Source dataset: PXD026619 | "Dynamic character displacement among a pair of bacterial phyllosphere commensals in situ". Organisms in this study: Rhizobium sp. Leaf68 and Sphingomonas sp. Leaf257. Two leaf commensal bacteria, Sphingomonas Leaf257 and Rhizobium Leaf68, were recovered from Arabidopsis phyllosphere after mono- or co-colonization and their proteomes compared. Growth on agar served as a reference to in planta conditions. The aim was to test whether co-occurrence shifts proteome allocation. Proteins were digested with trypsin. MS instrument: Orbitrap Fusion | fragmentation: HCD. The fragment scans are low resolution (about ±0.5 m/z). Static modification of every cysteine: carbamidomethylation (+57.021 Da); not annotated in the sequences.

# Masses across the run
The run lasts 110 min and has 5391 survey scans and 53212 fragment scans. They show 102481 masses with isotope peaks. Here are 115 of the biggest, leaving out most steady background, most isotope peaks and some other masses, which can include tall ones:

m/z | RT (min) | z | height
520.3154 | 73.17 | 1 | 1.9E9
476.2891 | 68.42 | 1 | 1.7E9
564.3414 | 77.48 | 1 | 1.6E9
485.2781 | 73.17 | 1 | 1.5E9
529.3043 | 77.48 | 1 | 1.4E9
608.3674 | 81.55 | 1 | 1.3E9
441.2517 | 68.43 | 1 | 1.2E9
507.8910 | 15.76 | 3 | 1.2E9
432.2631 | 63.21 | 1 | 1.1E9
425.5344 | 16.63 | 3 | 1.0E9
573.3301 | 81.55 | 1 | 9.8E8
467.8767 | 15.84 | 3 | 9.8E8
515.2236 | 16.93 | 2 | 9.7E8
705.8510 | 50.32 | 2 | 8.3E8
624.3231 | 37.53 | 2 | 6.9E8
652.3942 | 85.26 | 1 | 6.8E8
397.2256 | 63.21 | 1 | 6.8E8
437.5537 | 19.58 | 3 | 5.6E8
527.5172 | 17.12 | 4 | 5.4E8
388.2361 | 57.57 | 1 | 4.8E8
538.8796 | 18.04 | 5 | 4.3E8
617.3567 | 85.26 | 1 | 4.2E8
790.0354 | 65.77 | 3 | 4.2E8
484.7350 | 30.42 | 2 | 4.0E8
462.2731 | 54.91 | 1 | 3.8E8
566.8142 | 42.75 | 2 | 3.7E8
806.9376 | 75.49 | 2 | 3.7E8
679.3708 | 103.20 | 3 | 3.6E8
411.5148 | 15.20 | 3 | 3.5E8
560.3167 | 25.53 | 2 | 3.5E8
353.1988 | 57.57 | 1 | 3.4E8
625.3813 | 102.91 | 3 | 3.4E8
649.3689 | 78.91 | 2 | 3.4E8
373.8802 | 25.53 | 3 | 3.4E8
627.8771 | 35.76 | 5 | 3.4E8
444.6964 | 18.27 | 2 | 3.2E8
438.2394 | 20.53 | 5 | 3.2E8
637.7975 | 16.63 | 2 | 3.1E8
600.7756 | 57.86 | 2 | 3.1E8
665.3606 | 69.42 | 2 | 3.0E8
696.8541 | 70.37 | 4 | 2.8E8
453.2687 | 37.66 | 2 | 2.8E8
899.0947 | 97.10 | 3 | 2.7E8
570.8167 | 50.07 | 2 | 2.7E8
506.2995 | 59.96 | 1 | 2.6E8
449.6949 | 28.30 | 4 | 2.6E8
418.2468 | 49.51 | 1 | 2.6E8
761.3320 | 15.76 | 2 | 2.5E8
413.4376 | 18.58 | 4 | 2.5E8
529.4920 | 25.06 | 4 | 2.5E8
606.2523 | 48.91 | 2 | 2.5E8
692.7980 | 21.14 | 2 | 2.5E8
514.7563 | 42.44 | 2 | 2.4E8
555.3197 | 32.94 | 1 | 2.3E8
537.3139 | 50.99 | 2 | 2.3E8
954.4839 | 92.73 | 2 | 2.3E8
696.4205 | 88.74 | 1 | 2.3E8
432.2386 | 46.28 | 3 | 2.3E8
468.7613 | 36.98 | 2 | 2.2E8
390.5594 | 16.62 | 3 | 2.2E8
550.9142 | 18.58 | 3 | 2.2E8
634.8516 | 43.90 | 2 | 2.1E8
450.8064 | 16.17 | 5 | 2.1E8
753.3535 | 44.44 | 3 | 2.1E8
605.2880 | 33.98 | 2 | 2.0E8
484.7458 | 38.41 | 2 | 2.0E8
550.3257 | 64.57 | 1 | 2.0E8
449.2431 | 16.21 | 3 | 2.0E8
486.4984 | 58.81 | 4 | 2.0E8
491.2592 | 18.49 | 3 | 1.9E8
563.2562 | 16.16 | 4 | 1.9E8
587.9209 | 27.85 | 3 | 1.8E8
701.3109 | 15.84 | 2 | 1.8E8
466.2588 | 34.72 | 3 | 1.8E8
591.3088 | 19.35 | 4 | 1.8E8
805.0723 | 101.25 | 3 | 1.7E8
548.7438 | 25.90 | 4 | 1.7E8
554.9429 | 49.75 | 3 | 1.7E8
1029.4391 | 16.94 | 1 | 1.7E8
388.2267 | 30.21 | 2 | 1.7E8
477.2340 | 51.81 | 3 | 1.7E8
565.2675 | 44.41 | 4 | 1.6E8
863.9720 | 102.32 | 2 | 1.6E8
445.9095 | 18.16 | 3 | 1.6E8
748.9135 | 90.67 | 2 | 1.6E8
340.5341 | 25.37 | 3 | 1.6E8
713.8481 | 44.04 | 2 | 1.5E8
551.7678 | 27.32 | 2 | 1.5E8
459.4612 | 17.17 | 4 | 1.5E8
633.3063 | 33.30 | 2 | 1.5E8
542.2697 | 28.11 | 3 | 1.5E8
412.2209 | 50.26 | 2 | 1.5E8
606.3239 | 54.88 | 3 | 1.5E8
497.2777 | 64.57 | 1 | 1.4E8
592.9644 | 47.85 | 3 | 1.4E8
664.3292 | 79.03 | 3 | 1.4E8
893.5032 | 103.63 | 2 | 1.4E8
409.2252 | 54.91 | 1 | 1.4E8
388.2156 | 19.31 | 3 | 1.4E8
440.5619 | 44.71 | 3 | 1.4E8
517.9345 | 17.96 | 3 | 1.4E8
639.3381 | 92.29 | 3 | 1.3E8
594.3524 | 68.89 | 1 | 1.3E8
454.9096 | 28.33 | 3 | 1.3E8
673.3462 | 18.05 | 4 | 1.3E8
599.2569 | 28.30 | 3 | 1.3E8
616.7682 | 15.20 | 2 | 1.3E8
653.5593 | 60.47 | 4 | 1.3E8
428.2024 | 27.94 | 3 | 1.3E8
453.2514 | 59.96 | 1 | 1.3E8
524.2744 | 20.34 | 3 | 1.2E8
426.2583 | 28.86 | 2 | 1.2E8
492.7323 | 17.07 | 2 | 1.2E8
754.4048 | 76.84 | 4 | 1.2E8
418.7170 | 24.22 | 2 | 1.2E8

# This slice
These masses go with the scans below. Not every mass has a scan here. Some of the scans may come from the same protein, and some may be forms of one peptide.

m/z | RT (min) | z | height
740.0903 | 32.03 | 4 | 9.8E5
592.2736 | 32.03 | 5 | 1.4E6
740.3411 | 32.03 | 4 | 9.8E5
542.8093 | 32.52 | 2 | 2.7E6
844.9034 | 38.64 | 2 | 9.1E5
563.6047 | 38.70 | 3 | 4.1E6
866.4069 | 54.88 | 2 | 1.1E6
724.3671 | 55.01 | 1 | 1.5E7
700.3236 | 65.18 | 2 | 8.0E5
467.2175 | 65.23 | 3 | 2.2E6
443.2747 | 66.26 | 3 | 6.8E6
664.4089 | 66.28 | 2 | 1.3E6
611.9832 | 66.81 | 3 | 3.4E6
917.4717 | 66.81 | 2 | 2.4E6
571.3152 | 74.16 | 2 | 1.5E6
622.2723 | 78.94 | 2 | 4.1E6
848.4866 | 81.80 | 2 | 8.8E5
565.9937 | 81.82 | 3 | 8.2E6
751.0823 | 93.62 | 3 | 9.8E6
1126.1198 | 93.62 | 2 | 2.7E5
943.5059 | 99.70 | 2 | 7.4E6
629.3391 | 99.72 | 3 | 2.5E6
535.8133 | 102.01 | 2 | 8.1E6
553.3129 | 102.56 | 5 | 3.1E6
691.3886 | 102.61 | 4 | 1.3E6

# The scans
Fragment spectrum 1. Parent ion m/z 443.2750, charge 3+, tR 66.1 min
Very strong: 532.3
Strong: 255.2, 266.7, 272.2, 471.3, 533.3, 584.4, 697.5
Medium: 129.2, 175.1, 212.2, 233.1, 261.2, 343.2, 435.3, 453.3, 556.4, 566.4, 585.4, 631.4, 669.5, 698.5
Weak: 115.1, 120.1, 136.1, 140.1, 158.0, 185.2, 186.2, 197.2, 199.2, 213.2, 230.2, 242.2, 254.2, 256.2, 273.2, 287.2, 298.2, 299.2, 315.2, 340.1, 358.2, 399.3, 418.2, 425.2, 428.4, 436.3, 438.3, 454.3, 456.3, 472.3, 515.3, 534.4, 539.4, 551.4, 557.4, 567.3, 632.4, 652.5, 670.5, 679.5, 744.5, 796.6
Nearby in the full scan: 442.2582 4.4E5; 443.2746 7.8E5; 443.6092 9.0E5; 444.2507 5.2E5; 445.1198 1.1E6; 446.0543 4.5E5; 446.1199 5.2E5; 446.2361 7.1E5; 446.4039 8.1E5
Interpretation: KGTAILIVPYPR (high)
Source protein: DEAD/DEAH box helicase (N4G62_11315, A0ABU5LRQ4, Sphingomonas sanguinis)
Ions assigned: 175.1 is y1, 255.2 is y2-NH3, 266.7 is y4++, 272.2 is y2, 358.2 is b4, 418.2 is y3-NH3, 435.3 is y3, 436.3 is y3 iso1, 453.3 is b5-H2O, 454.3 is b5-H2O iso1, 471.3 is b5, 472.3 is b5 iso1, 515.3 is y4-NH3, 532.3 is y4, 533.3 is y4 iso1, 566.4 is b6-H2O, 567.3 is b6-H2O iso1, 584.4 is b6, 585.4 is b6 iso1, 631.4 is y5, 632.4 is y5 iso1, 679.5 is b7-H2O, 697.5 is b7, 698.5 is b7 iso1, 744.5 is y6

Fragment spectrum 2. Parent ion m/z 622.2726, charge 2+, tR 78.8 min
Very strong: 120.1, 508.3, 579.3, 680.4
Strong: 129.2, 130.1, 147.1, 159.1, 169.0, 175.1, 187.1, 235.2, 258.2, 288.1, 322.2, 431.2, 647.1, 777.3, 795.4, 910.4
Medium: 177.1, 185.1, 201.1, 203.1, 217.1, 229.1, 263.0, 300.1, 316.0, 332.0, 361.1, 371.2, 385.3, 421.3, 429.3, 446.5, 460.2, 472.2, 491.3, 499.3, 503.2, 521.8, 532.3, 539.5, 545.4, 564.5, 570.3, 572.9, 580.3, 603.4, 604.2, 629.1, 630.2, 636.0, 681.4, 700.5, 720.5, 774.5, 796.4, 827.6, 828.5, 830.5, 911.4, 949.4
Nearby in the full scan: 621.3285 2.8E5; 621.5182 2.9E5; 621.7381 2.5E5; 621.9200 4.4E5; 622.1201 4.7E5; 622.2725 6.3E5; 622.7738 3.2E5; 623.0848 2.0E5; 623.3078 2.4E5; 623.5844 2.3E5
Interpretation: EGFDDTAWFR (high)
Source protein: DEAD/DEAH box helicase (N4G62_11315, A0ABU5LRQ4, Sphingomonas sanguinis)
Ions assigned: 120.1 is imm(F), 169.0 is b2-H2O, 175.1 is y1, 187.1 is b2, 322.2 is y2, 431.2 is b4-H2O, 491.3 is y3-NH3, 508.3 is y3, 579.3 is y4, 580.3 is y4 iso1, 680.4 is y5, 681.4 is y5 iso1, 777.3 is y6-H2O, 795.4 is y6, 796.4 is y6 iso1, 910.4 is y7, 911.4 is y7 iso1

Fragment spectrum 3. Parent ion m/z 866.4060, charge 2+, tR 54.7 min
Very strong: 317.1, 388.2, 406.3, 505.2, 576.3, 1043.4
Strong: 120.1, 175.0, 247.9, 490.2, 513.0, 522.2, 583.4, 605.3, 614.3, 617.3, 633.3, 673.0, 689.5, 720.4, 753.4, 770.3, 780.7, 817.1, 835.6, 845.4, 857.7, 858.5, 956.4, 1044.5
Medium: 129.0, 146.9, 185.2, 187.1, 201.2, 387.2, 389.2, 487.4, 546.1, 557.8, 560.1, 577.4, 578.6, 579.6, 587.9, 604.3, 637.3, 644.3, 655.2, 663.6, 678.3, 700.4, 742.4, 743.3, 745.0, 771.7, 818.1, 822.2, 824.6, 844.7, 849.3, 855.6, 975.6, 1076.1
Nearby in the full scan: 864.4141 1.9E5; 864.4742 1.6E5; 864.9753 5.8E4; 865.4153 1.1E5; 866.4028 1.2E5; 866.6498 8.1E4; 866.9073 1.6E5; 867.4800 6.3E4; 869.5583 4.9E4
Interpretation: [+43.0058]-GFSAVALSGEHSQNER (fairly high)
Source protein: DEAD/DEAH box helicase (N4G62_11315, A0ABU5LRQ4, Sphingomonas sanguinis)
Ions assigned: 120.1 is imm(F), 175.0 is y1, 317.1 is b3-H2O, 388.2 is b4-H2O, 389.2 is b4-H2O iso1, 406.3 is b4, 505.2 is b5, 522.2 is y9++, 576.3 is b6, 577.4 is b6 iso1, 614.3 is y11++, 633.3 is y5, 770.3 is y6, 956.4 is y8, 1043.4 is y9, 1044.5 is y9 iso1

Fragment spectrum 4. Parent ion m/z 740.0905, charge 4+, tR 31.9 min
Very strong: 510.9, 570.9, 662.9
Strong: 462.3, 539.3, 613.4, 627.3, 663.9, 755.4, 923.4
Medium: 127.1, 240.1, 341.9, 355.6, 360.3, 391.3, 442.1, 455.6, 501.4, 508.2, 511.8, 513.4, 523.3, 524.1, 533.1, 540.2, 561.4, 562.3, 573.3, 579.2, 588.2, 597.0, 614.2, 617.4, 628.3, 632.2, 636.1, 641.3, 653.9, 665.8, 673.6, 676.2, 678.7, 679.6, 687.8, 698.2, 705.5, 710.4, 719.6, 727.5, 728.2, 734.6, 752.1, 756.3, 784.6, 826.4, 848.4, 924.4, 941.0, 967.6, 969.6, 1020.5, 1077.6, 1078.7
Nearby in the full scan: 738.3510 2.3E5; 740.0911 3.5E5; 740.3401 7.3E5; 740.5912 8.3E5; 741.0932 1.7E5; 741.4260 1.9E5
Interpretation: RTEADHAEDDIAIEQADGPPAGGSGHGGAR (high)
Source protein: DEAD/DEAH box helicase (N4G62_11315, A0ABU5LRQ4, Sphingomonas sanguinis)
Ions assigned: 355.6 is b6++, 360.3 is y4, 391.3 is b7++, 462.3 is y11++, 510.9 is y12++, 513.4 is b9++, 570.9 is b10++, 573.3 is b5, 597.0 is y14++, 627.3 is b11++, 632.2 is y15++, 641.3 is y7, 662.9 is b12++, 698.2 is y8, 710.4 is b6, 719.6 is b13++, 752.1 is y17-H2O++, 755.4 is y9, 756.3 is y9 iso1, 826.4 is y10, 923.4 is y11, 924.4 is y11 iso1, 941.0 is b17++, 969.6 is b18++, 1020.5 is y12, 1077.6 is y13, 1078.7 is y13 iso1

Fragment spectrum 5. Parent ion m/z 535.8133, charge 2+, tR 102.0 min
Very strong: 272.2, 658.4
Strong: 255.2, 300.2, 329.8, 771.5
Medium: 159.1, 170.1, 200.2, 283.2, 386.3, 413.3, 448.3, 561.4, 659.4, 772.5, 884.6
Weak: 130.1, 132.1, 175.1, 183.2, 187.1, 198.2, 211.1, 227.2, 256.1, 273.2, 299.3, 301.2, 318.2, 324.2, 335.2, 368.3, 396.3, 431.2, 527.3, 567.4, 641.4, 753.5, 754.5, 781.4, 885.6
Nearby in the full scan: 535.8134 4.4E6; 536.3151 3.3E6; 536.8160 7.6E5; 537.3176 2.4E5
Interpretation: WLLPLICR (high)
Source protein: DEAD/DEAH box helicase (N4G62_11315, A0ABU5LRQ4, Sphingomonas sanguinis)
Ions assigned: 175.1 is y1, 272.2 is a2, 283.2 is b2-NH3, 300.2 is b2, 329.8 is y5++, 335.2 is y2, 386.3 is y6++, 413.3 is b3, 448.3 is y3, 561.4 is y4, 641.4 is y5-NH3, 658.4 is y5, 659.4 is y5 iso1, 771.5 is y6, 772.5 is y6 iso1, 884.6 is y7, 885.6 is y7 iso1

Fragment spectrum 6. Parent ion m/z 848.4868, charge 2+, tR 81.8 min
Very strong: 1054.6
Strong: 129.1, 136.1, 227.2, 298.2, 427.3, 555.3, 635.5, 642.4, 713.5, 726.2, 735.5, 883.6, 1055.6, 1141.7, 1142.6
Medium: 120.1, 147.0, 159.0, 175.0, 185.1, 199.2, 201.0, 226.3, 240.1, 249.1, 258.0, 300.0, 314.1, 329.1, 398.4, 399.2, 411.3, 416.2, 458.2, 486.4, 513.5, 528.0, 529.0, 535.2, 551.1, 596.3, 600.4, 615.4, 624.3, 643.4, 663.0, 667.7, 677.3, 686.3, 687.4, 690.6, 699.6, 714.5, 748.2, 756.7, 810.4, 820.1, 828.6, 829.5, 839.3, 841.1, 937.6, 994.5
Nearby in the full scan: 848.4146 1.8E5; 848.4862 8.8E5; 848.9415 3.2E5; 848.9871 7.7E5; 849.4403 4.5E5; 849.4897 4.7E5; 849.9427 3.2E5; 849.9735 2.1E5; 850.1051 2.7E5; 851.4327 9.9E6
Interpretation: LLAEKSPEDIAAALVR (high)
Source protein: DEAD/DEAH box helicase (N4G62_11315, A0ABU5LRQ4, Sphingomonas sanguinis)
Ions assigned: 175.0 is y1, 199.2 is a2, 227.2 is b2, 298.2 is b3, 427.3 is b4, 458.2 is y4, 528.0 is y10++, 555.3 is b5, 600.4 is y6, 624.3 is b6-H2O, 635.5 is y12++, 642.4 is b6, 643.4 is b6 iso1, 713.5 is y7, 714.5 is y7 iso1, 735.5 is y14++, 828.6 is y8, 1054.6 is y10, 1055.6 is y10 iso1, 1141.7 is y11, 1142.6 is y11 iso1

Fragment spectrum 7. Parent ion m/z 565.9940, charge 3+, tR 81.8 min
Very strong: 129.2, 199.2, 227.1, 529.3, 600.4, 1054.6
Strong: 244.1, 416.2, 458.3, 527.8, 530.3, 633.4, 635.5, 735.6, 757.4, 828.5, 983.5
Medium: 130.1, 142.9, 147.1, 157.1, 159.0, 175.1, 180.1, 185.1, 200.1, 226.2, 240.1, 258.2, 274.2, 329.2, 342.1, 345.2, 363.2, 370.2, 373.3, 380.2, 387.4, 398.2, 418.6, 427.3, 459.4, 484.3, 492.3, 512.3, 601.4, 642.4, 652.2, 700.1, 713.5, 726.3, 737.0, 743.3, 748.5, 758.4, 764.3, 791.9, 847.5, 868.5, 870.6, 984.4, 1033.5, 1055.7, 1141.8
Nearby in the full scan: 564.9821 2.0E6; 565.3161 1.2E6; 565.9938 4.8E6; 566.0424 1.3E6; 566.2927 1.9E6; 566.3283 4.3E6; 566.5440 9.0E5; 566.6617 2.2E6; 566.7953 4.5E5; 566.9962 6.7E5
Same neutral mass as scan 6, in a different charge state and at about the same time. The peaks in common include that scan's y4, y6, y7, y8, y10, y10++, y12++ and y14++.
Interpretation: LLAEKSPEDIAAALVR (high)
Source protein: DEAD/DEAH box helicase (N4G62_11315, A0ABU5LRQ4, Sphingomonas sanguinis)
Ions assigned: 157.1 is y1-H2O, 175.1 is y1, 199.2 is a2, 227.1 is b2, 274.2 is y2, 370.2 is y3-NH3 or b7++, 387.4 is y3, 427.3 is b4, 458.3 is y4, 459.4 is y4 iso1, 492.3 is b9++, 512.3 is y5-NH3, 527.8 is y10++, 529.3 is y5, 530.3 is y5 iso1, 600.4 is y6, 601.4 is y6 iso1, 635.5 is y12++, 642.4 is b6, 700.1 is y13++, 713.5 is y7, 735.6 is y14++, 791.9 is y15++, 828.5 is y8, 868.5 is b8, 983.5 is b9, 984.4 is b9 iso1, 1054.6 is y10, 1055.7 is y10 iso1

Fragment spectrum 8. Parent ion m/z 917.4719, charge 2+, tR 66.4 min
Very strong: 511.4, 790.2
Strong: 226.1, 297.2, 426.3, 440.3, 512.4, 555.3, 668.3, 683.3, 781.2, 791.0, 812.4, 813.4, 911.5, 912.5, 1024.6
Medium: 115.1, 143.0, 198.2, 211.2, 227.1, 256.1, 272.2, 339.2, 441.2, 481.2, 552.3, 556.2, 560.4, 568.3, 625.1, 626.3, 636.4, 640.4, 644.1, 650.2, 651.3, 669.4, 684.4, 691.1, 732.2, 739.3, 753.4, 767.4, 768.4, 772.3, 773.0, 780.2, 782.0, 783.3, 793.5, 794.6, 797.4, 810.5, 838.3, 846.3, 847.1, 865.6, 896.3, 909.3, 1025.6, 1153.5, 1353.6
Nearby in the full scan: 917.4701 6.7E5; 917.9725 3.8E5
Interpretation: AALPQAEELVEGDAPAPR (high)
Source protein: DEAD/DEAH box helicase (N4G62_11315, A0ABU5LRQ4, Sphingomonas sanguinis)
Ions assigned: 115.1 is a2, 143.0 is b2, 256.1 is b3, 272.2 is y2, 440.3 is y4, 441.2 is y4 iso1, 481.2 is b5, 511.4 is y5, 512.4 is y5 iso1, 552.3 is b6, 626.3 is y6, 668.3 is y13-H2O++, 683.3 is y7, 684.4 is y7 iso1, 790.2 is y15++, 793.5 is b8-NH3, 810.5 is b8, 812.4 is y8, 813.4 is y8 iso1, 909.3 is prec-NH3++, 911.5 is y9, 912.5 is y9 iso1, 1024.6 is y10, 1025.6 is y10 iso1, 1153.5 is y11, 1353.6 is y13

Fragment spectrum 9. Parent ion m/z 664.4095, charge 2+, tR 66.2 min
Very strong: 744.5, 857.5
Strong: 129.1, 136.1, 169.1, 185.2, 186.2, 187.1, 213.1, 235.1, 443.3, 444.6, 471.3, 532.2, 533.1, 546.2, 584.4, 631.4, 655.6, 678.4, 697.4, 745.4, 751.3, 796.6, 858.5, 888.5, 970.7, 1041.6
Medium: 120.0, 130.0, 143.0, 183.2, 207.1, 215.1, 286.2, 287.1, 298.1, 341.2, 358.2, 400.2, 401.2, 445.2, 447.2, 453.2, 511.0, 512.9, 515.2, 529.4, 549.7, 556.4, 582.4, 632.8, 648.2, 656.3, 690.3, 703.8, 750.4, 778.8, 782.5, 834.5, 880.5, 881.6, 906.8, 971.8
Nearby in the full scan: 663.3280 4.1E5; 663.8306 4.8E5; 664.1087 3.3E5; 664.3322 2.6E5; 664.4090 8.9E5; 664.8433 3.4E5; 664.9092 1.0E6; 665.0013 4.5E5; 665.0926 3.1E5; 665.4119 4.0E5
Same neutral mass as scan 1, at another charge and at about the same time. The peaks in common include scan 1's b4, b5, b6, b7, y4, y5 and y6.
Interpretation: KGTAILIVPYPR (high)
Source protein: DEAD/DEAH box helicase (N4G62_11315, A0ABU5LRQ4, Sphingomonas sanguinis)
Ions assigned: 136.1 is imm(Y), 169.1 is b2-NH3, 186.2 is b2, 287.1 is b3, 341.2 is b4-NH3, 358.2 is b4, 443.3 is a5, 471.3 is b5, 532.2 is y4, 533.1 is y4 iso1, 556.4 is a6, 584.4 is b6, 631.4 is y5, 655.6 is prec-H2O++, 697.4 is b7, 744.5 is y6, 745.4 is y6 iso1, 796.6 is b8, 857.5 is y7, 858.5 is y7 iso1, 970.7 is y8, 971.8 is y8 iso1, 1041.6 is y9

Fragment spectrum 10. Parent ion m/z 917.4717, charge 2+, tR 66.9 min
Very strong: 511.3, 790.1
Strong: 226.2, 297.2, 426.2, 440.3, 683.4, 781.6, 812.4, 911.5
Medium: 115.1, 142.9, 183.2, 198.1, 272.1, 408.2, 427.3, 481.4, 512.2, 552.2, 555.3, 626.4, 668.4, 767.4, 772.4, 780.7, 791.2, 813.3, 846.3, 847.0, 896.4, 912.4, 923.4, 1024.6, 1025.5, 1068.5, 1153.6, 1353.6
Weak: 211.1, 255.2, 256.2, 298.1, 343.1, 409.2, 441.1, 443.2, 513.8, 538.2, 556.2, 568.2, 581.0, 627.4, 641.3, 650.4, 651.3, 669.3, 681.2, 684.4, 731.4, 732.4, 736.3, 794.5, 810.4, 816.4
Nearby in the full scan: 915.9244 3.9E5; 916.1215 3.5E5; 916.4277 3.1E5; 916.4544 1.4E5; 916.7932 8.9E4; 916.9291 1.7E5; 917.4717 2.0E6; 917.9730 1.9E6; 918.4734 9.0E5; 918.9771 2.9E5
Same precursor as scan 8 and at about the same time. Shared peaks include scan 8's y6, y7, y8, y9, y10, y11, y13 and y15++.
Interpretation: AALPQAEELVEGDAPAPR (high)
Source protein: DEAD/DEAH box helicase (N4G62_11315, A0ABU5LRQ4, Sphingomonas sanguinis)
Ions assigned: 115.1 is a2, 255.2 is y2-NH3, 256.2 is b3, 272.1 is y2, 343.1 is y3, 440.3 is y4, 481.4 is b5, 511.3 is y5, 512.2 is y5 iso1, 552.2 is b6, 626.4 is y6, 627.4 is y6 iso1, 668.4 is y13-H2O++, 681.2 is b7, 683.4 is y7, 684.4 is y7 iso1, 790.1 is y15++, 794.5 is y8-H2O, 810.4 is b8, 812.4 is y8, 813.3 is y8 iso1, 911.5 is y9, 912.4 is y9 iso1, 923.4 is b9, 1024.6 is y10, 1025.5 is y10 iso1, 1153.6 is y11, 1353.6 is y13

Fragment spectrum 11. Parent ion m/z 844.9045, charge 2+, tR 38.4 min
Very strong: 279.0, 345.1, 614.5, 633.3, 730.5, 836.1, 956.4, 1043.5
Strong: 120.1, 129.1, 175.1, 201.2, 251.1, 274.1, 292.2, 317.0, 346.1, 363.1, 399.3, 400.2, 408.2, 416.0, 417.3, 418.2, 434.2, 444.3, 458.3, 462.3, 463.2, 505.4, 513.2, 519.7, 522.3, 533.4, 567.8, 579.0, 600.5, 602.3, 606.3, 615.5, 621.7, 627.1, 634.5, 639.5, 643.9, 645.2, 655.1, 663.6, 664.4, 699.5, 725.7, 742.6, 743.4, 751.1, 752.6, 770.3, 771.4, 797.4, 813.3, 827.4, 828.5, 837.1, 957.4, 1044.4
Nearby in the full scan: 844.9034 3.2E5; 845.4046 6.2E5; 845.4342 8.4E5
Compared with scan 3, this peptide measures about 43.00 Da lighter. Recurring here: that scan's y1, y5, y6, y8, y9, y9++ and y11++. Moved by the same mass: that scan's b4 to 363.1, b5 to 462.3, b6 to 533.4.
Interpretation: GFSAVALSGEHSQNER (high)
Source protein: DEAD/DEAH box helicase (N4G62_11315, A0ABU5LRQ4, Sphingomonas sanguinis)
Ions assigned: 120.1 is imm(F), 175.1 is y1, 274.1 is b3-H2O, 292.2 is b3, 345.1 is b4-H2O, 363.1 is b4, 400.2 is y3-H2O, 434.2 is a5, 462.3 is b5, 522.3 is y9++, 533.4 is b6, 579.0 is y10++, 614.5 is y11++, 633.3 is y5, 634.5 is y5 iso1, 699.5 is y13++, 770.3 is y6, 771.4 is y6 iso1, 836.1 is prec-H2O++, 956.4 is y8, 957.4 is y8 iso1, 1043.5 is y9, 1044.4 is y9 iso1

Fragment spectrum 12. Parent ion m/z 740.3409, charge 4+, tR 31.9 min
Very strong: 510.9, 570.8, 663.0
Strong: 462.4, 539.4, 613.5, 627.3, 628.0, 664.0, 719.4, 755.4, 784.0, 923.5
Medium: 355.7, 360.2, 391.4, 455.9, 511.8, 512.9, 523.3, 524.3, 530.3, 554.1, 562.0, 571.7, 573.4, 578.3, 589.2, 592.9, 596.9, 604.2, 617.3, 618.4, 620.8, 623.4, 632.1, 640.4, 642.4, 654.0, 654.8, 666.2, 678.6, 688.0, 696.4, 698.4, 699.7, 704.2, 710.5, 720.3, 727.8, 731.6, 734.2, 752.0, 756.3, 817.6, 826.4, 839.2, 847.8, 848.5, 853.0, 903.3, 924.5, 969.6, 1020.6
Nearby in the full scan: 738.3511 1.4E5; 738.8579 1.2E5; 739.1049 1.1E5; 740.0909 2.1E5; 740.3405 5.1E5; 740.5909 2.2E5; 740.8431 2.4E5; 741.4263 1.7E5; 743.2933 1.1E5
Interpretation: RTEADHAEDDIAIEQADGPPAGGSGHGGAR with an M+1 precursor (high)
Source protein: DEAD/DEAH box helicase (N4G62_11315, A0ABU5LRQ4, Sphingomonas sanguinis)
Ions assigned: 355.7 is b6++, 360.2 is y4, 462.4 is y11++, 510.9 is y12++, 539.4 is y13++ or y18-H2O+++, 570.8 is b10++, 573.4 is b5, 596.9 is y14++, 627.3 is b11++, 663.0 is b12++, 696.4 is y16++, 698.4 is y8, 710.5 is b6, 719.4 is b13++, 752.0 is y17-H2O++, 755.4 is y9, 756.3 is y9 iso1, 784.0 is b14++, 817.6 is y18++, 826.4 is y10, 853.0 is y19++, 923.5 is y11, 924.5 is y11 iso1, 969.6 is b18++, 1020.6 is y12

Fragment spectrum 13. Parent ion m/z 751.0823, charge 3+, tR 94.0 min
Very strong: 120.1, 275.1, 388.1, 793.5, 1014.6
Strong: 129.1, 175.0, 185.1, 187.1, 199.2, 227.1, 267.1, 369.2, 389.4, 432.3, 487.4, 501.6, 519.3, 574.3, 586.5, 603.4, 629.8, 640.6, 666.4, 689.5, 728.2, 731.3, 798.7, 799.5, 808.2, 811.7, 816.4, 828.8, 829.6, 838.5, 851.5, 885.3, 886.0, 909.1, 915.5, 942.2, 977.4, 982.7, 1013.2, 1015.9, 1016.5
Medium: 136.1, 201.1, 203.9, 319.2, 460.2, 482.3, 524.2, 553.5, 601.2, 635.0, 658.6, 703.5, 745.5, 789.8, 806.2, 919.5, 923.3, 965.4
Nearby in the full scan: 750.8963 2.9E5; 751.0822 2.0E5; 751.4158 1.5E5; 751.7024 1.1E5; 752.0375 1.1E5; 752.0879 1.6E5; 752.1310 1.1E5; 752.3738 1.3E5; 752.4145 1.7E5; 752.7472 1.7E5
Interpretation: LLAALLAPVEVDEGDRELATR (high)
Source protein: DEAD/DEAH box helicase (N4G62_11315, A0ABU5LRQ4, Sphingomonas sanguinis)
Ions assigned: 175.0 is y1, 199.2 is a2, 227.1 is b2, 369.2 is b4, 388.1 is y10+++, 460.2 is y4, 482.3 is b5, 487.4 is b10-H2O++, 603.4 is b12++, 666.4 is b7, 793.5 is y14++, 828.8 is y15++, 885.3 is y16++, 942.2 is y17++, 977.4 is y18++, 1013.2 is y19++

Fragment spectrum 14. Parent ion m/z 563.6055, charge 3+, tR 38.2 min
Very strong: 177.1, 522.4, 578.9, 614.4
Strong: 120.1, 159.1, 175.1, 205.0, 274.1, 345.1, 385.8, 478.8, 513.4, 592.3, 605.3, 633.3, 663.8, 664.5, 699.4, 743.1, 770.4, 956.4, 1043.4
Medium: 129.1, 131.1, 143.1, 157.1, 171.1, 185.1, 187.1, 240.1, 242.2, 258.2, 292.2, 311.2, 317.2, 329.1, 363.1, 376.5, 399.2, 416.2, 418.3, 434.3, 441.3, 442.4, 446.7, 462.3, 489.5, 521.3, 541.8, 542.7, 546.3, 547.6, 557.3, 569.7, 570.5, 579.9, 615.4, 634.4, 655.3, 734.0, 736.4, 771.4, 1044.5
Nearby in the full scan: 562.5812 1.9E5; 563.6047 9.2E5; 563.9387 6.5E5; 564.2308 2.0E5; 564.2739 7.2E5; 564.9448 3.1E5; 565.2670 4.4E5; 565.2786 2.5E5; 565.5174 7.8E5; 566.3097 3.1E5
Same neutral mass as scan 11, in a different charge state and at about the same time. The peaks in common include scan 11's y5, y6, y8, y9, y9++, y10++, y11++ and y13++.
Interpretation: GFSAVALSGEHSQNER (high)
Source protein: DEAD/DEAH box helicase (N4G62_11315, A0ABU5LRQ4, Sphingomonas sanguinis)
Ions assigned: 120.1 is imm(F), 157.1 is y1-H2O, 175.1 is y1, 177.1 is a2, 187.1 is b2-H2O, 205.0 is b2, 274.1 is b3-H2O, 292.2 is b3, 317.2 is y5++, 345.1 is b4-H2O, 363.1 is b4, 385.8 is y6++, 418.3 is y3, 462.3 is b5, 478.8 is y8++, 513.4 is y9-H2O++, 522.4 is y9++, 546.3 is y4, 578.9 is y10++, 605.3 is y11-H2O++, 614.4 is y11++, 633.3 is y5, 634.4 is y5 iso1, 663.8 is y12++, 699.4 is y13++, 734.0 is y14-H2O++, 743.1 is y14++, 770.4 is y6, 771.4 is y6 iso1, 956.4 is y8, 1043.4 is y9, 1044.5 is y9 iso1

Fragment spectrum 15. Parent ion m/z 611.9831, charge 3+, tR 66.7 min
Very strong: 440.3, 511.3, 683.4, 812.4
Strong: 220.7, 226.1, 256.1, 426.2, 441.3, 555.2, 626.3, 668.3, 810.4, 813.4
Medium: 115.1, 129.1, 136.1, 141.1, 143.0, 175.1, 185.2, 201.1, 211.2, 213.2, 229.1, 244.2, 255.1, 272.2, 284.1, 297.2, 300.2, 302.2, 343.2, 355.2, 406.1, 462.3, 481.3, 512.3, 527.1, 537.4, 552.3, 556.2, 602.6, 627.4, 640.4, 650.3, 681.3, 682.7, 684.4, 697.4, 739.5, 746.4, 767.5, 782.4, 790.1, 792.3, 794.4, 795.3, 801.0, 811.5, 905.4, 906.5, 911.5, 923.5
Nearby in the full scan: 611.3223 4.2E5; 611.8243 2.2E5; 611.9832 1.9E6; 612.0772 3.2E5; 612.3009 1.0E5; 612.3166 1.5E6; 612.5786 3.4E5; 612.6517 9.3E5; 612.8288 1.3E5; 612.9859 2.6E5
The same neutral mass as scan 10, in a different charge state and at about the same time. Recurring here: that scan's y3, y4, y5, y6, y7, y8, y9 and y15++.
Interpretation: AALPQAEELVEGDAPAPR (high)
Source protein: DEAD/DEAH box helicase (N4G62_11315, A0ABU5LRQ4, Sphingomonas sanguinis)
Ions assigned: 115.1 is a2, 143.0 is b2, 175.1 is y1, 220.7 is y4++, 255.1 is y2-NH3, 256.1 is b3 or y5++, 272.2 is y2, 343.2 is y3, 440.3 is y4, 441.3 is y4 iso1, 462.3 is b9++, 481.3 is b5, 511.3 is y5, 512.3 is y5 iso1, 552.3 is b6, 626.3 is y6, 627.4 is y6 iso1, 668.3 is y13-H2O++, 681.3 is b7, 683.4 is y7, 684.4 is y7 iso1, 746.4 is b15++, 790.1 is y15++, 792.3 is b8-H2O, 794.4 is y8-H2O, 810.4 is b8, 811.5 is b8 iso1, 812.4 is y8, 813.4 is y8 iso1, 905.4 is b9-H2O, 911.5 is y9, 923.5 is b9

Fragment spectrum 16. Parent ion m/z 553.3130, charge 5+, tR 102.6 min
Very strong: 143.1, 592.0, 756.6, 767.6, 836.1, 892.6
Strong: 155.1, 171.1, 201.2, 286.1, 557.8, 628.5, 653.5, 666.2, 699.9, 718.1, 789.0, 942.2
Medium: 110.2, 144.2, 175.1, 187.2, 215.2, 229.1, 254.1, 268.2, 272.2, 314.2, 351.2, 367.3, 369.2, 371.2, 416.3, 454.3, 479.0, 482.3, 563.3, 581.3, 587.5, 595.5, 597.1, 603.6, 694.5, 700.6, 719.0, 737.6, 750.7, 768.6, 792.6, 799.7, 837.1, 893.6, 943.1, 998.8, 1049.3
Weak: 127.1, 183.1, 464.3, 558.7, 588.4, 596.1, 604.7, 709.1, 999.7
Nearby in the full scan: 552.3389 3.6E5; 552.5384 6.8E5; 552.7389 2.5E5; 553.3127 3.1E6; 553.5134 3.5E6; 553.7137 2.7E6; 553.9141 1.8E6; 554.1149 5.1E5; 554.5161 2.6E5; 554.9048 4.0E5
Interpretation: GIDLPGLTLVIHVEIPRDAEALQHR (high)
Source protein: DEAD/DEAH box helicase (N4G62_11315, A0ABU5LRQ4, Sphingomonas sanguinis)
Ions assigned: 110.2 is imm(H), 143.1 is a2, 171.1 is b2, 175.1 is y1, 286.1 is b3, 371.2 is a4, 557.8 is y14+++, 595.5 is y15+++, 597.1 is y10++, 628.5 is y16+++, 653.5 is y11++, 666.2 is y17+++, 699.9 is y18+++, 718.1 is y12++, 737.6 is y19+++ or b21+++, 750.7 is y20-H2O+++ or y20-NH3+++, 756.6 is y20+++, 767.6 is y13++, 789.0 is y21+++, 836.1 is y14++, 892.6 is y15++, 942.2 is y16++, 998.8 is y17++, 1049.3 is y18++

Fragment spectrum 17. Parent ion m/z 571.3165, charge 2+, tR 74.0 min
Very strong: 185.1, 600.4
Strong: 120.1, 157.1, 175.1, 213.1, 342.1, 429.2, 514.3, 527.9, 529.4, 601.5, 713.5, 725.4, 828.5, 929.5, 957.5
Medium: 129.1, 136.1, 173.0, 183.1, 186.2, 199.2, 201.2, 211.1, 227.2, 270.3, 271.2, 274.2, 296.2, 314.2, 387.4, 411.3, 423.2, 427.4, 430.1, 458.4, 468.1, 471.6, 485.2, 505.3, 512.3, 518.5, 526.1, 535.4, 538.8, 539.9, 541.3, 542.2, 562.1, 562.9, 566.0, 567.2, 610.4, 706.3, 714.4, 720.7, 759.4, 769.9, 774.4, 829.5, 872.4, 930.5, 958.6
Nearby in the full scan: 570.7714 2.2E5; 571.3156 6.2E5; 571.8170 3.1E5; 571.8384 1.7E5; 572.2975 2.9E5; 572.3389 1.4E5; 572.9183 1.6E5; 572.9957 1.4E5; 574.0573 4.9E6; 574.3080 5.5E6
Against scan 6, this peptide measures about 554.34 Da lighter. Shared peaks include that scan's y1, y4, y6, y7, y8 and y10++.
Interpretation: SPEDIAAALVR (high)
Source protein: DEAD/DEAH box helicase (N4G62_11315, A0ABU5LRQ4, Sphingomonas sanguinis)
Ions assigned: 157.1 is a2, 175.1 is y1, 185.1 is b2, 274.2 is y2, 296.2 is b3-H2O, 314.2 is b3, 387.4 is y3, 411.3 is b4-H2O, 429.2 is b4, 430.1 is b4 iso1, 458.4 is y4, 527.9 is y10++, 529.4 is y5, 542.2 is b5, 600.4 is y6, 601.5 is y6 iso1, 713.5 is y7, 714.4 is y7 iso1, 828.5 is y8, 829.5 is y8 iso1, 957.5 is y9, 958.6 is y9 iso1

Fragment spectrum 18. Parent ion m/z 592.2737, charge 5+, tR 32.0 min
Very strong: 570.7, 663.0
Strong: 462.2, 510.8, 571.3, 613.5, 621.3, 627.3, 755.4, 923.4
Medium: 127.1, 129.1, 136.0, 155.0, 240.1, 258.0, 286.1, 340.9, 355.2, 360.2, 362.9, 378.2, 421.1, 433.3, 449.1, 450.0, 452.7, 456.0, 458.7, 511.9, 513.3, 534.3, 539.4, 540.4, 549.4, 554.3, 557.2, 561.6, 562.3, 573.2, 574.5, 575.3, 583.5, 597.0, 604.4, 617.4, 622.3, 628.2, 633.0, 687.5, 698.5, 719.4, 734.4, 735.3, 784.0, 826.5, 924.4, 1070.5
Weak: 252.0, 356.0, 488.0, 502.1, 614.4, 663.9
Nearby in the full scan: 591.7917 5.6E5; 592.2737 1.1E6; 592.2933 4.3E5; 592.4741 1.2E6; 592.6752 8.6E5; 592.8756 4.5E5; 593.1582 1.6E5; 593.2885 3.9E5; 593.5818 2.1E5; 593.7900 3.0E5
Same neutral mass as scan 4, in a different charge state and at about the same time. The peaks in common include scan 4's y4, y8, y9, y10, y11, y11++, y12++ and y14++.
Interpretation: RTEADHAEDDIAIEQADGPPAGGSGHGGAR (high)
Source protein: DEAD/DEAH box helicase (N4G62_11315, A0ABU5LRQ4, Sphingomonas sanguinis)
Ions assigned: 129.1 is a1, 240.1 is b2-H2O, 286.1 is y3-NH3, 360.2 is y4, 378.2 is y9++, 462.2 is y11++, 510.8 is y12++, 513.3 is b9++, 539.4 is y13++ or y18-H2O+++, 554.3 is y6, 570.7 is b10++, 573.2 is b5, 597.0 is y14++, 627.3 is b11++, 663.0 is b12++, 698.5 is y8, 719.4 is b13++, 755.4 is y9, 784.0 is b14++, 826.5 is y10, 923.4 is y11, 924.4 is y11 iso1

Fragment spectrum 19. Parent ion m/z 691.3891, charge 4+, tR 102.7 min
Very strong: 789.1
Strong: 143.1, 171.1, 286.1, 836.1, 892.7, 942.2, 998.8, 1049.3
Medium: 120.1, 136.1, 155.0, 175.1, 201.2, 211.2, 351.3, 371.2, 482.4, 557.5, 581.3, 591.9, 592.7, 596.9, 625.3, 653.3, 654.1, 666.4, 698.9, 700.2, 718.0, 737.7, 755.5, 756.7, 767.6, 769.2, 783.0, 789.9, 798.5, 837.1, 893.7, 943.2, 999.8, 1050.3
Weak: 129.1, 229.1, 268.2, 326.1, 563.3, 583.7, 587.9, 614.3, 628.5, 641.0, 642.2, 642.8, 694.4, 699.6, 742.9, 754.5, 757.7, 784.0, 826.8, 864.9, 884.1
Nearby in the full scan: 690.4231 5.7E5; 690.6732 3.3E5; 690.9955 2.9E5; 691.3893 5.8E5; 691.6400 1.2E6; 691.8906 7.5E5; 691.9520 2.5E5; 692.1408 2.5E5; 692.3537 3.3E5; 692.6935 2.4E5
The same neutral mass as scan 16, in a different charge state and at about the same time. Recurring here: that scan's y12++, y14++, y15++, y16++, y17++, y18++, y20+++ and y21+++.
Interpretation: GIDLPGLTLVIHVEIPRDAEALQHR (high)
Source protein: DEAD/DEAH box helicase (N4G62_11315, A0ABU5LRQ4, Sphingomonas sanguinis)
Ions assigned: 143.1 is a2, 171.1 is b2, 175.1 is y1, 286.1 is b3, 718.0 is y12++, 756.7 is y20+++, 767.6 is y13++ or b8, 783.0 is y21-H2O+++, 789.1 is y21+++, 836.1 is y14++, 892.7 is y15++, 942.2 is y16++, 998.8 is y17++, 1049.3 is y18++

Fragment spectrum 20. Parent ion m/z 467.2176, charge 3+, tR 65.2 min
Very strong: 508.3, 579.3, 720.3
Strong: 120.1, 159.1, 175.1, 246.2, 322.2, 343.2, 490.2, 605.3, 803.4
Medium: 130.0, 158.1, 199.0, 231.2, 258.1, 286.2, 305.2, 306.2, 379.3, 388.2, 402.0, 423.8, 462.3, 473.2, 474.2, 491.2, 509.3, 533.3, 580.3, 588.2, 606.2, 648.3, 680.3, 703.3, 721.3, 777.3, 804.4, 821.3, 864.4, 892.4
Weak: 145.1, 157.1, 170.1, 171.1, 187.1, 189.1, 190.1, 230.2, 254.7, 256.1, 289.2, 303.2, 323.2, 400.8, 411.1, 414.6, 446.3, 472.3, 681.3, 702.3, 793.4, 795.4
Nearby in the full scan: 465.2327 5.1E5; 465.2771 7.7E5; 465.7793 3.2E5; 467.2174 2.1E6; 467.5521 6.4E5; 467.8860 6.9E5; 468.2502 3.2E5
Relative to scan 2, the neutral mass is about 156.10 Da heavier. Shared peaks include that scan's y1, y2, y3, y4, y5 and y6. Moved by the same mass: that scan's b2 to 343.2 (b3 here).
Interpretation: REGFDDTAWFR (high)
Source protein: DEAD/DEAH box helicase (N4G62_11315, A0ABU5LRQ4, Sphingomonas sanguinis)
Ions assigned: 120.1 is imm(F), 158.1 is y1-NH3, 159.1 is imm(W), 175.1 is y1, 254.7 is y3++, 286.2 is b2, 303.2 is b5++, 305.2 is y2-NH3, 322.2 is y2, 343.2 is b3, 462.3 is a4, 472.3 is b4-H2O, 473.2 is b4-NH3, 490.2 is b4, 508.3 is y3, 509.3 is y3 iso1, 579.3 is y4, 580.3 is y4 iso1, 605.3 is b5, 606.2 is b5 iso1, 680.3 is y5, 681.3 is y5 iso1, 702.3 is b6-H2O, 720.3 is b6, 721.3 is b6 iso1, 777.3 is y6-H2O, 795.4 is y6, 803.4 is b7-H2O, 821.3 is b7, 892.4 is b8

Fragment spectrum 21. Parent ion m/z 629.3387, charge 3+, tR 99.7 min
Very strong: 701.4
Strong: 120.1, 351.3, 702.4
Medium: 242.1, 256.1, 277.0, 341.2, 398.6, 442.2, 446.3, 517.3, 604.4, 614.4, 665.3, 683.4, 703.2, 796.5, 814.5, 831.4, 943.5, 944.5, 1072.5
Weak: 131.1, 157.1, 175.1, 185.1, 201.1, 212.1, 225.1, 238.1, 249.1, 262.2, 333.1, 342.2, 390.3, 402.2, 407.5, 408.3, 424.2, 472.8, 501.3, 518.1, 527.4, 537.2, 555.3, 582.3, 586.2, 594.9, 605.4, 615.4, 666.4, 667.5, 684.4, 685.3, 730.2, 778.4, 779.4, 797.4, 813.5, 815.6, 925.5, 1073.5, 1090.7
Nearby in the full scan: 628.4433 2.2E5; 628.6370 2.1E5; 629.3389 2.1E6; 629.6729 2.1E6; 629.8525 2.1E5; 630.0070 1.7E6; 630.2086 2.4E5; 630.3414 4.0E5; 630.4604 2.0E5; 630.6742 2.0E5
Interpretation: IQPNETLFEIPSALASR (high)
Source protein: DEAD/DEAH box helicase (N4G62_11315, A0ABU5LRQ4, Sphingomonas sanguinis)
Ions assigned: 120.1 is imm(F), 157.1 is y1-H2O, 175.1 is y1, 242.1 is b2, 262.2 is y2, 333.1 is y3, 351.3 is y7++, 446.3 is y4, 517.3 is y5, 518.1 is y5 iso1, 582.3 is b5, 604.4 is y6, 605.4 is y6 iso1, 665.3 is b6-H2O, 701.4 is y7, 702.4 is y7 iso1, 778.4 is b7-H2O, 796.5 is b7 or y8-H2O, 814.5 is y8, 815.6 is y8 iso1, 1072.5 is b9, 1073.5 is b9 iso1, 1090.7 is y10

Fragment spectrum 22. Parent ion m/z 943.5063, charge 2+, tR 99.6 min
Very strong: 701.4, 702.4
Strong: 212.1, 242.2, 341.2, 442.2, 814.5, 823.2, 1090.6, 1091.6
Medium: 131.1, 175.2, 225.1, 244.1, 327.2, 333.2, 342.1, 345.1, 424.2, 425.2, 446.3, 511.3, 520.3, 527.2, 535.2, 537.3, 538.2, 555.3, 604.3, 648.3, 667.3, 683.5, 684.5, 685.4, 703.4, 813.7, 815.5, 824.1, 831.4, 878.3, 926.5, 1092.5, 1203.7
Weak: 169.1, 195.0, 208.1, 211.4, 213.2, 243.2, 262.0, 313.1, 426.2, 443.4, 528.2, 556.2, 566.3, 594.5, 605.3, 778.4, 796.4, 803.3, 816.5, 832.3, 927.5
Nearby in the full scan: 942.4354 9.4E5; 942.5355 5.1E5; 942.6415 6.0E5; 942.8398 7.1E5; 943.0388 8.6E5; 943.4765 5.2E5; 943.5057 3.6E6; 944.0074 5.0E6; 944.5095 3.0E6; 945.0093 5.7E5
Same neutral mass as scan 21, at another charge and at about the same time. Recurring here: that scan's y1, y2, y3, y4, y6, y7, y8 and y10.
Interpretation: IQPNETLFEIPSALASR (high)
Source protein: DEAD/DEAH box helicase (N4G62_11315, A0ABU5LRQ4, Sphingomonas sanguinis)
Ions assigned: 175.2 is y1, 225.1 is b2-NH3, 242.2 is b2, 244.1 is y2-H2O, 262.0 is y2, 333.2 is y3, 446.3 is y4, 604.3 is y6, 701.4 is y7, 702.4 is y7 iso1, 778.4 is b7-H2O, 814.5 is y8, 815.5 is y8 iso1, 823.2 is y15++, 1090.6 is y10, 1091.6 is y10 iso1, 1203.7 is y11

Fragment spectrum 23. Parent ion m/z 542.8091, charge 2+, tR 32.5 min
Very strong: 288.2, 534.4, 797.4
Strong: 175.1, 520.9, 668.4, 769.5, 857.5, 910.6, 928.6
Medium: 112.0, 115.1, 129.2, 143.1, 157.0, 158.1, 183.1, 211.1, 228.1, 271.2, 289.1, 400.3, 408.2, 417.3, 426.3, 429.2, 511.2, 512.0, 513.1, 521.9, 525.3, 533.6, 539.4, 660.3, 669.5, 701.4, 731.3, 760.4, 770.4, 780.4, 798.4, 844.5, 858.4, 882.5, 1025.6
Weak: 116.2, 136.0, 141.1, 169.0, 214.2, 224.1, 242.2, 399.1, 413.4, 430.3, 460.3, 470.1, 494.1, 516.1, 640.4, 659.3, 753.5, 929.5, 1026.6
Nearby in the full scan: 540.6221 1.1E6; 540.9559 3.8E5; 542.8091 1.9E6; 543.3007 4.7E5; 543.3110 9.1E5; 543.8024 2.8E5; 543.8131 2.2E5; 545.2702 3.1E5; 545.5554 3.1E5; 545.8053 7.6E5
Interpretation: RAPTLEEIR (high)
Source protein: DEAD/DEAH box helicase (N4G62_11315, A0ABU5LRQ4, Sphingomonas sanguinis)
Ions assigned: 129.2 is a1, 175.1 is y1, 211.1 is b2-NH3, 228.1 is b2, 271.2 is y2-NH3, 288.2 is y2, 400.3 is y3-NH3, 408.2 is b4-H2O, 417.3 is y3, 426.3 is b4, 429.2 is y7++, 533.6 is prec-H2O++, 539.4 is b5, 640.4 is a6, 659.3 is y5, 668.4 is b6, 669.5 is b6 iso1, 760.4 is y6, 769.5 is a7, 780.4 is b7-NH3, 797.4 is b7, 798.4 is b7 iso1, 857.5 is y7, 858.4 is y7 iso1, 882.5 is a8, 910.6 is b8, 928.6 is y8, 929.5 is y8 iso1

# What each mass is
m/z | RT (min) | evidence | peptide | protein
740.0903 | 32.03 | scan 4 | RTEADHAEDDIAIEQADGPPAGGSGHGGAR | DEAD/DEAH box helicase (A0ABU5LRQ4)
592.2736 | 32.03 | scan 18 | RTEADHAEDDIAIEQADGPPAGGSGHGGAR | DEAD/DEAH box helicase (A0ABU5LRQ4)
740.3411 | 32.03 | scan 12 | RTEADHAEDDIAIEQADGPPAGGSGHGGAR with an M+1 precursor | DEAD/DEAH box helicase (A0ABU5LRQ4)
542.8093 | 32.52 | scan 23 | RAPTLEEIR | DEAD/DEAH box helicase (A0ABU5LRQ4)
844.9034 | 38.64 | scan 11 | GFSAVALSGEHSQNER | DEAD/DEAH box helicase (A0ABU5LRQ4)
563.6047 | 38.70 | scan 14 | GFSAVALSGEHSQNER | DEAD/DEAH box helicase (A0ABU5LRQ4)
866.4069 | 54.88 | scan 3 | [+43.0058]-GFSAVALSGEHSQNER | DEAD/DEAH box helicase (A0ABU5LRQ4)
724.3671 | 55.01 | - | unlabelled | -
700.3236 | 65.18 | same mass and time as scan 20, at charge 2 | REGFDDTAWFR | DEAD/DEAH box helicase (A0ABU5LRQ4)
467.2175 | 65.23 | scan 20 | REGFDDTAWFR | DEAD/DEAH box helicase (A0ABU5LRQ4)
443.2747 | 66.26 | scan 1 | KGTAILIVPYPR | DEAD/DEAH box helicase (A0ABU5LRQ4)
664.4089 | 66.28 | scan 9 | KGTAILIVPYPR | DEAD/DEAH box helicase (A0ABU5LRQ4)
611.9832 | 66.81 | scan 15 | AALPQAEELVEGDAPAPR | DEAD/DEAH box helicase (A0ABU5LRQ4)
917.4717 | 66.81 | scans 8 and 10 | AALPQAEELVEGDAPAPR | DEAD/DEAH box helicase (A0ABU5LRQ4)
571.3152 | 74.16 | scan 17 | SPEDIAAALVR | DEAD/DEAH box helicase (A0ABU5LRQ4)
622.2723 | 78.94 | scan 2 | EGFDDTAWFR | DEAD/DEAH box helicase (A0ABU5LRQ4)
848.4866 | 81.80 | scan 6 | LLAEKSPEDIAAALVR | DEAD/DEAH box helicase (A0ABU5LRQ4)
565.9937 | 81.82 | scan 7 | LLAEKSPEDIAAALVR | DEAD/DEAH box helicase (A0ABU5LRQ4)
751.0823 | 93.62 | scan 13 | LLAALLAPVEVDEGDRELATR | DEAD/DEAH box helicase (A0ABU5LRQ4)
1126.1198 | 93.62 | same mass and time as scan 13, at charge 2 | LLAALLAPVEVDEGDRELATR | DEAD/DEAH box helicase (A0ABU5LRQ4)
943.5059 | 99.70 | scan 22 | IQPNETLFEIPSALASR | DEAD/DEAH box helicase (A0ABU5LRQ4)
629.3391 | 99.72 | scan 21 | IQPNETLFEIPSALASR | DEAD/DEAH box helicase (A0ABU5LRQ4)
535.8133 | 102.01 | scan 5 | WLLPLICR | DEAD/DEAH box helicase (A0ABU5LRQ4)
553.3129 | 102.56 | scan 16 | GIDLPGLTLVIHVEIPRDAEALQHR | DEAD/DEAH box helicase (A0ABU5LRQ4)
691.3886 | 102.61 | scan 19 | GIDLPGLTLVIHVEIPRDAEALQHR | DEAD/DEAH box helicase (A0ABU5LRQ4)

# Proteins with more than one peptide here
- Scans 1, 2, 3, 4, 5, 6, 7, 8, 9, 10, 11, 12, 13, 14, 15, 16, 17, 18, 19, 20, 21, 22 and 23: 13 peptides of DEAD/DEAH box helicase (N4G62_11315, A0ABU5LRQ4, Sphingomonas sanguinis). These scans cover residues 267-282, 306-330, 340-351, 370-378, 385-421, 425-442, 445-455, 468-475, 489-505 and 512-541 of its 580 residues.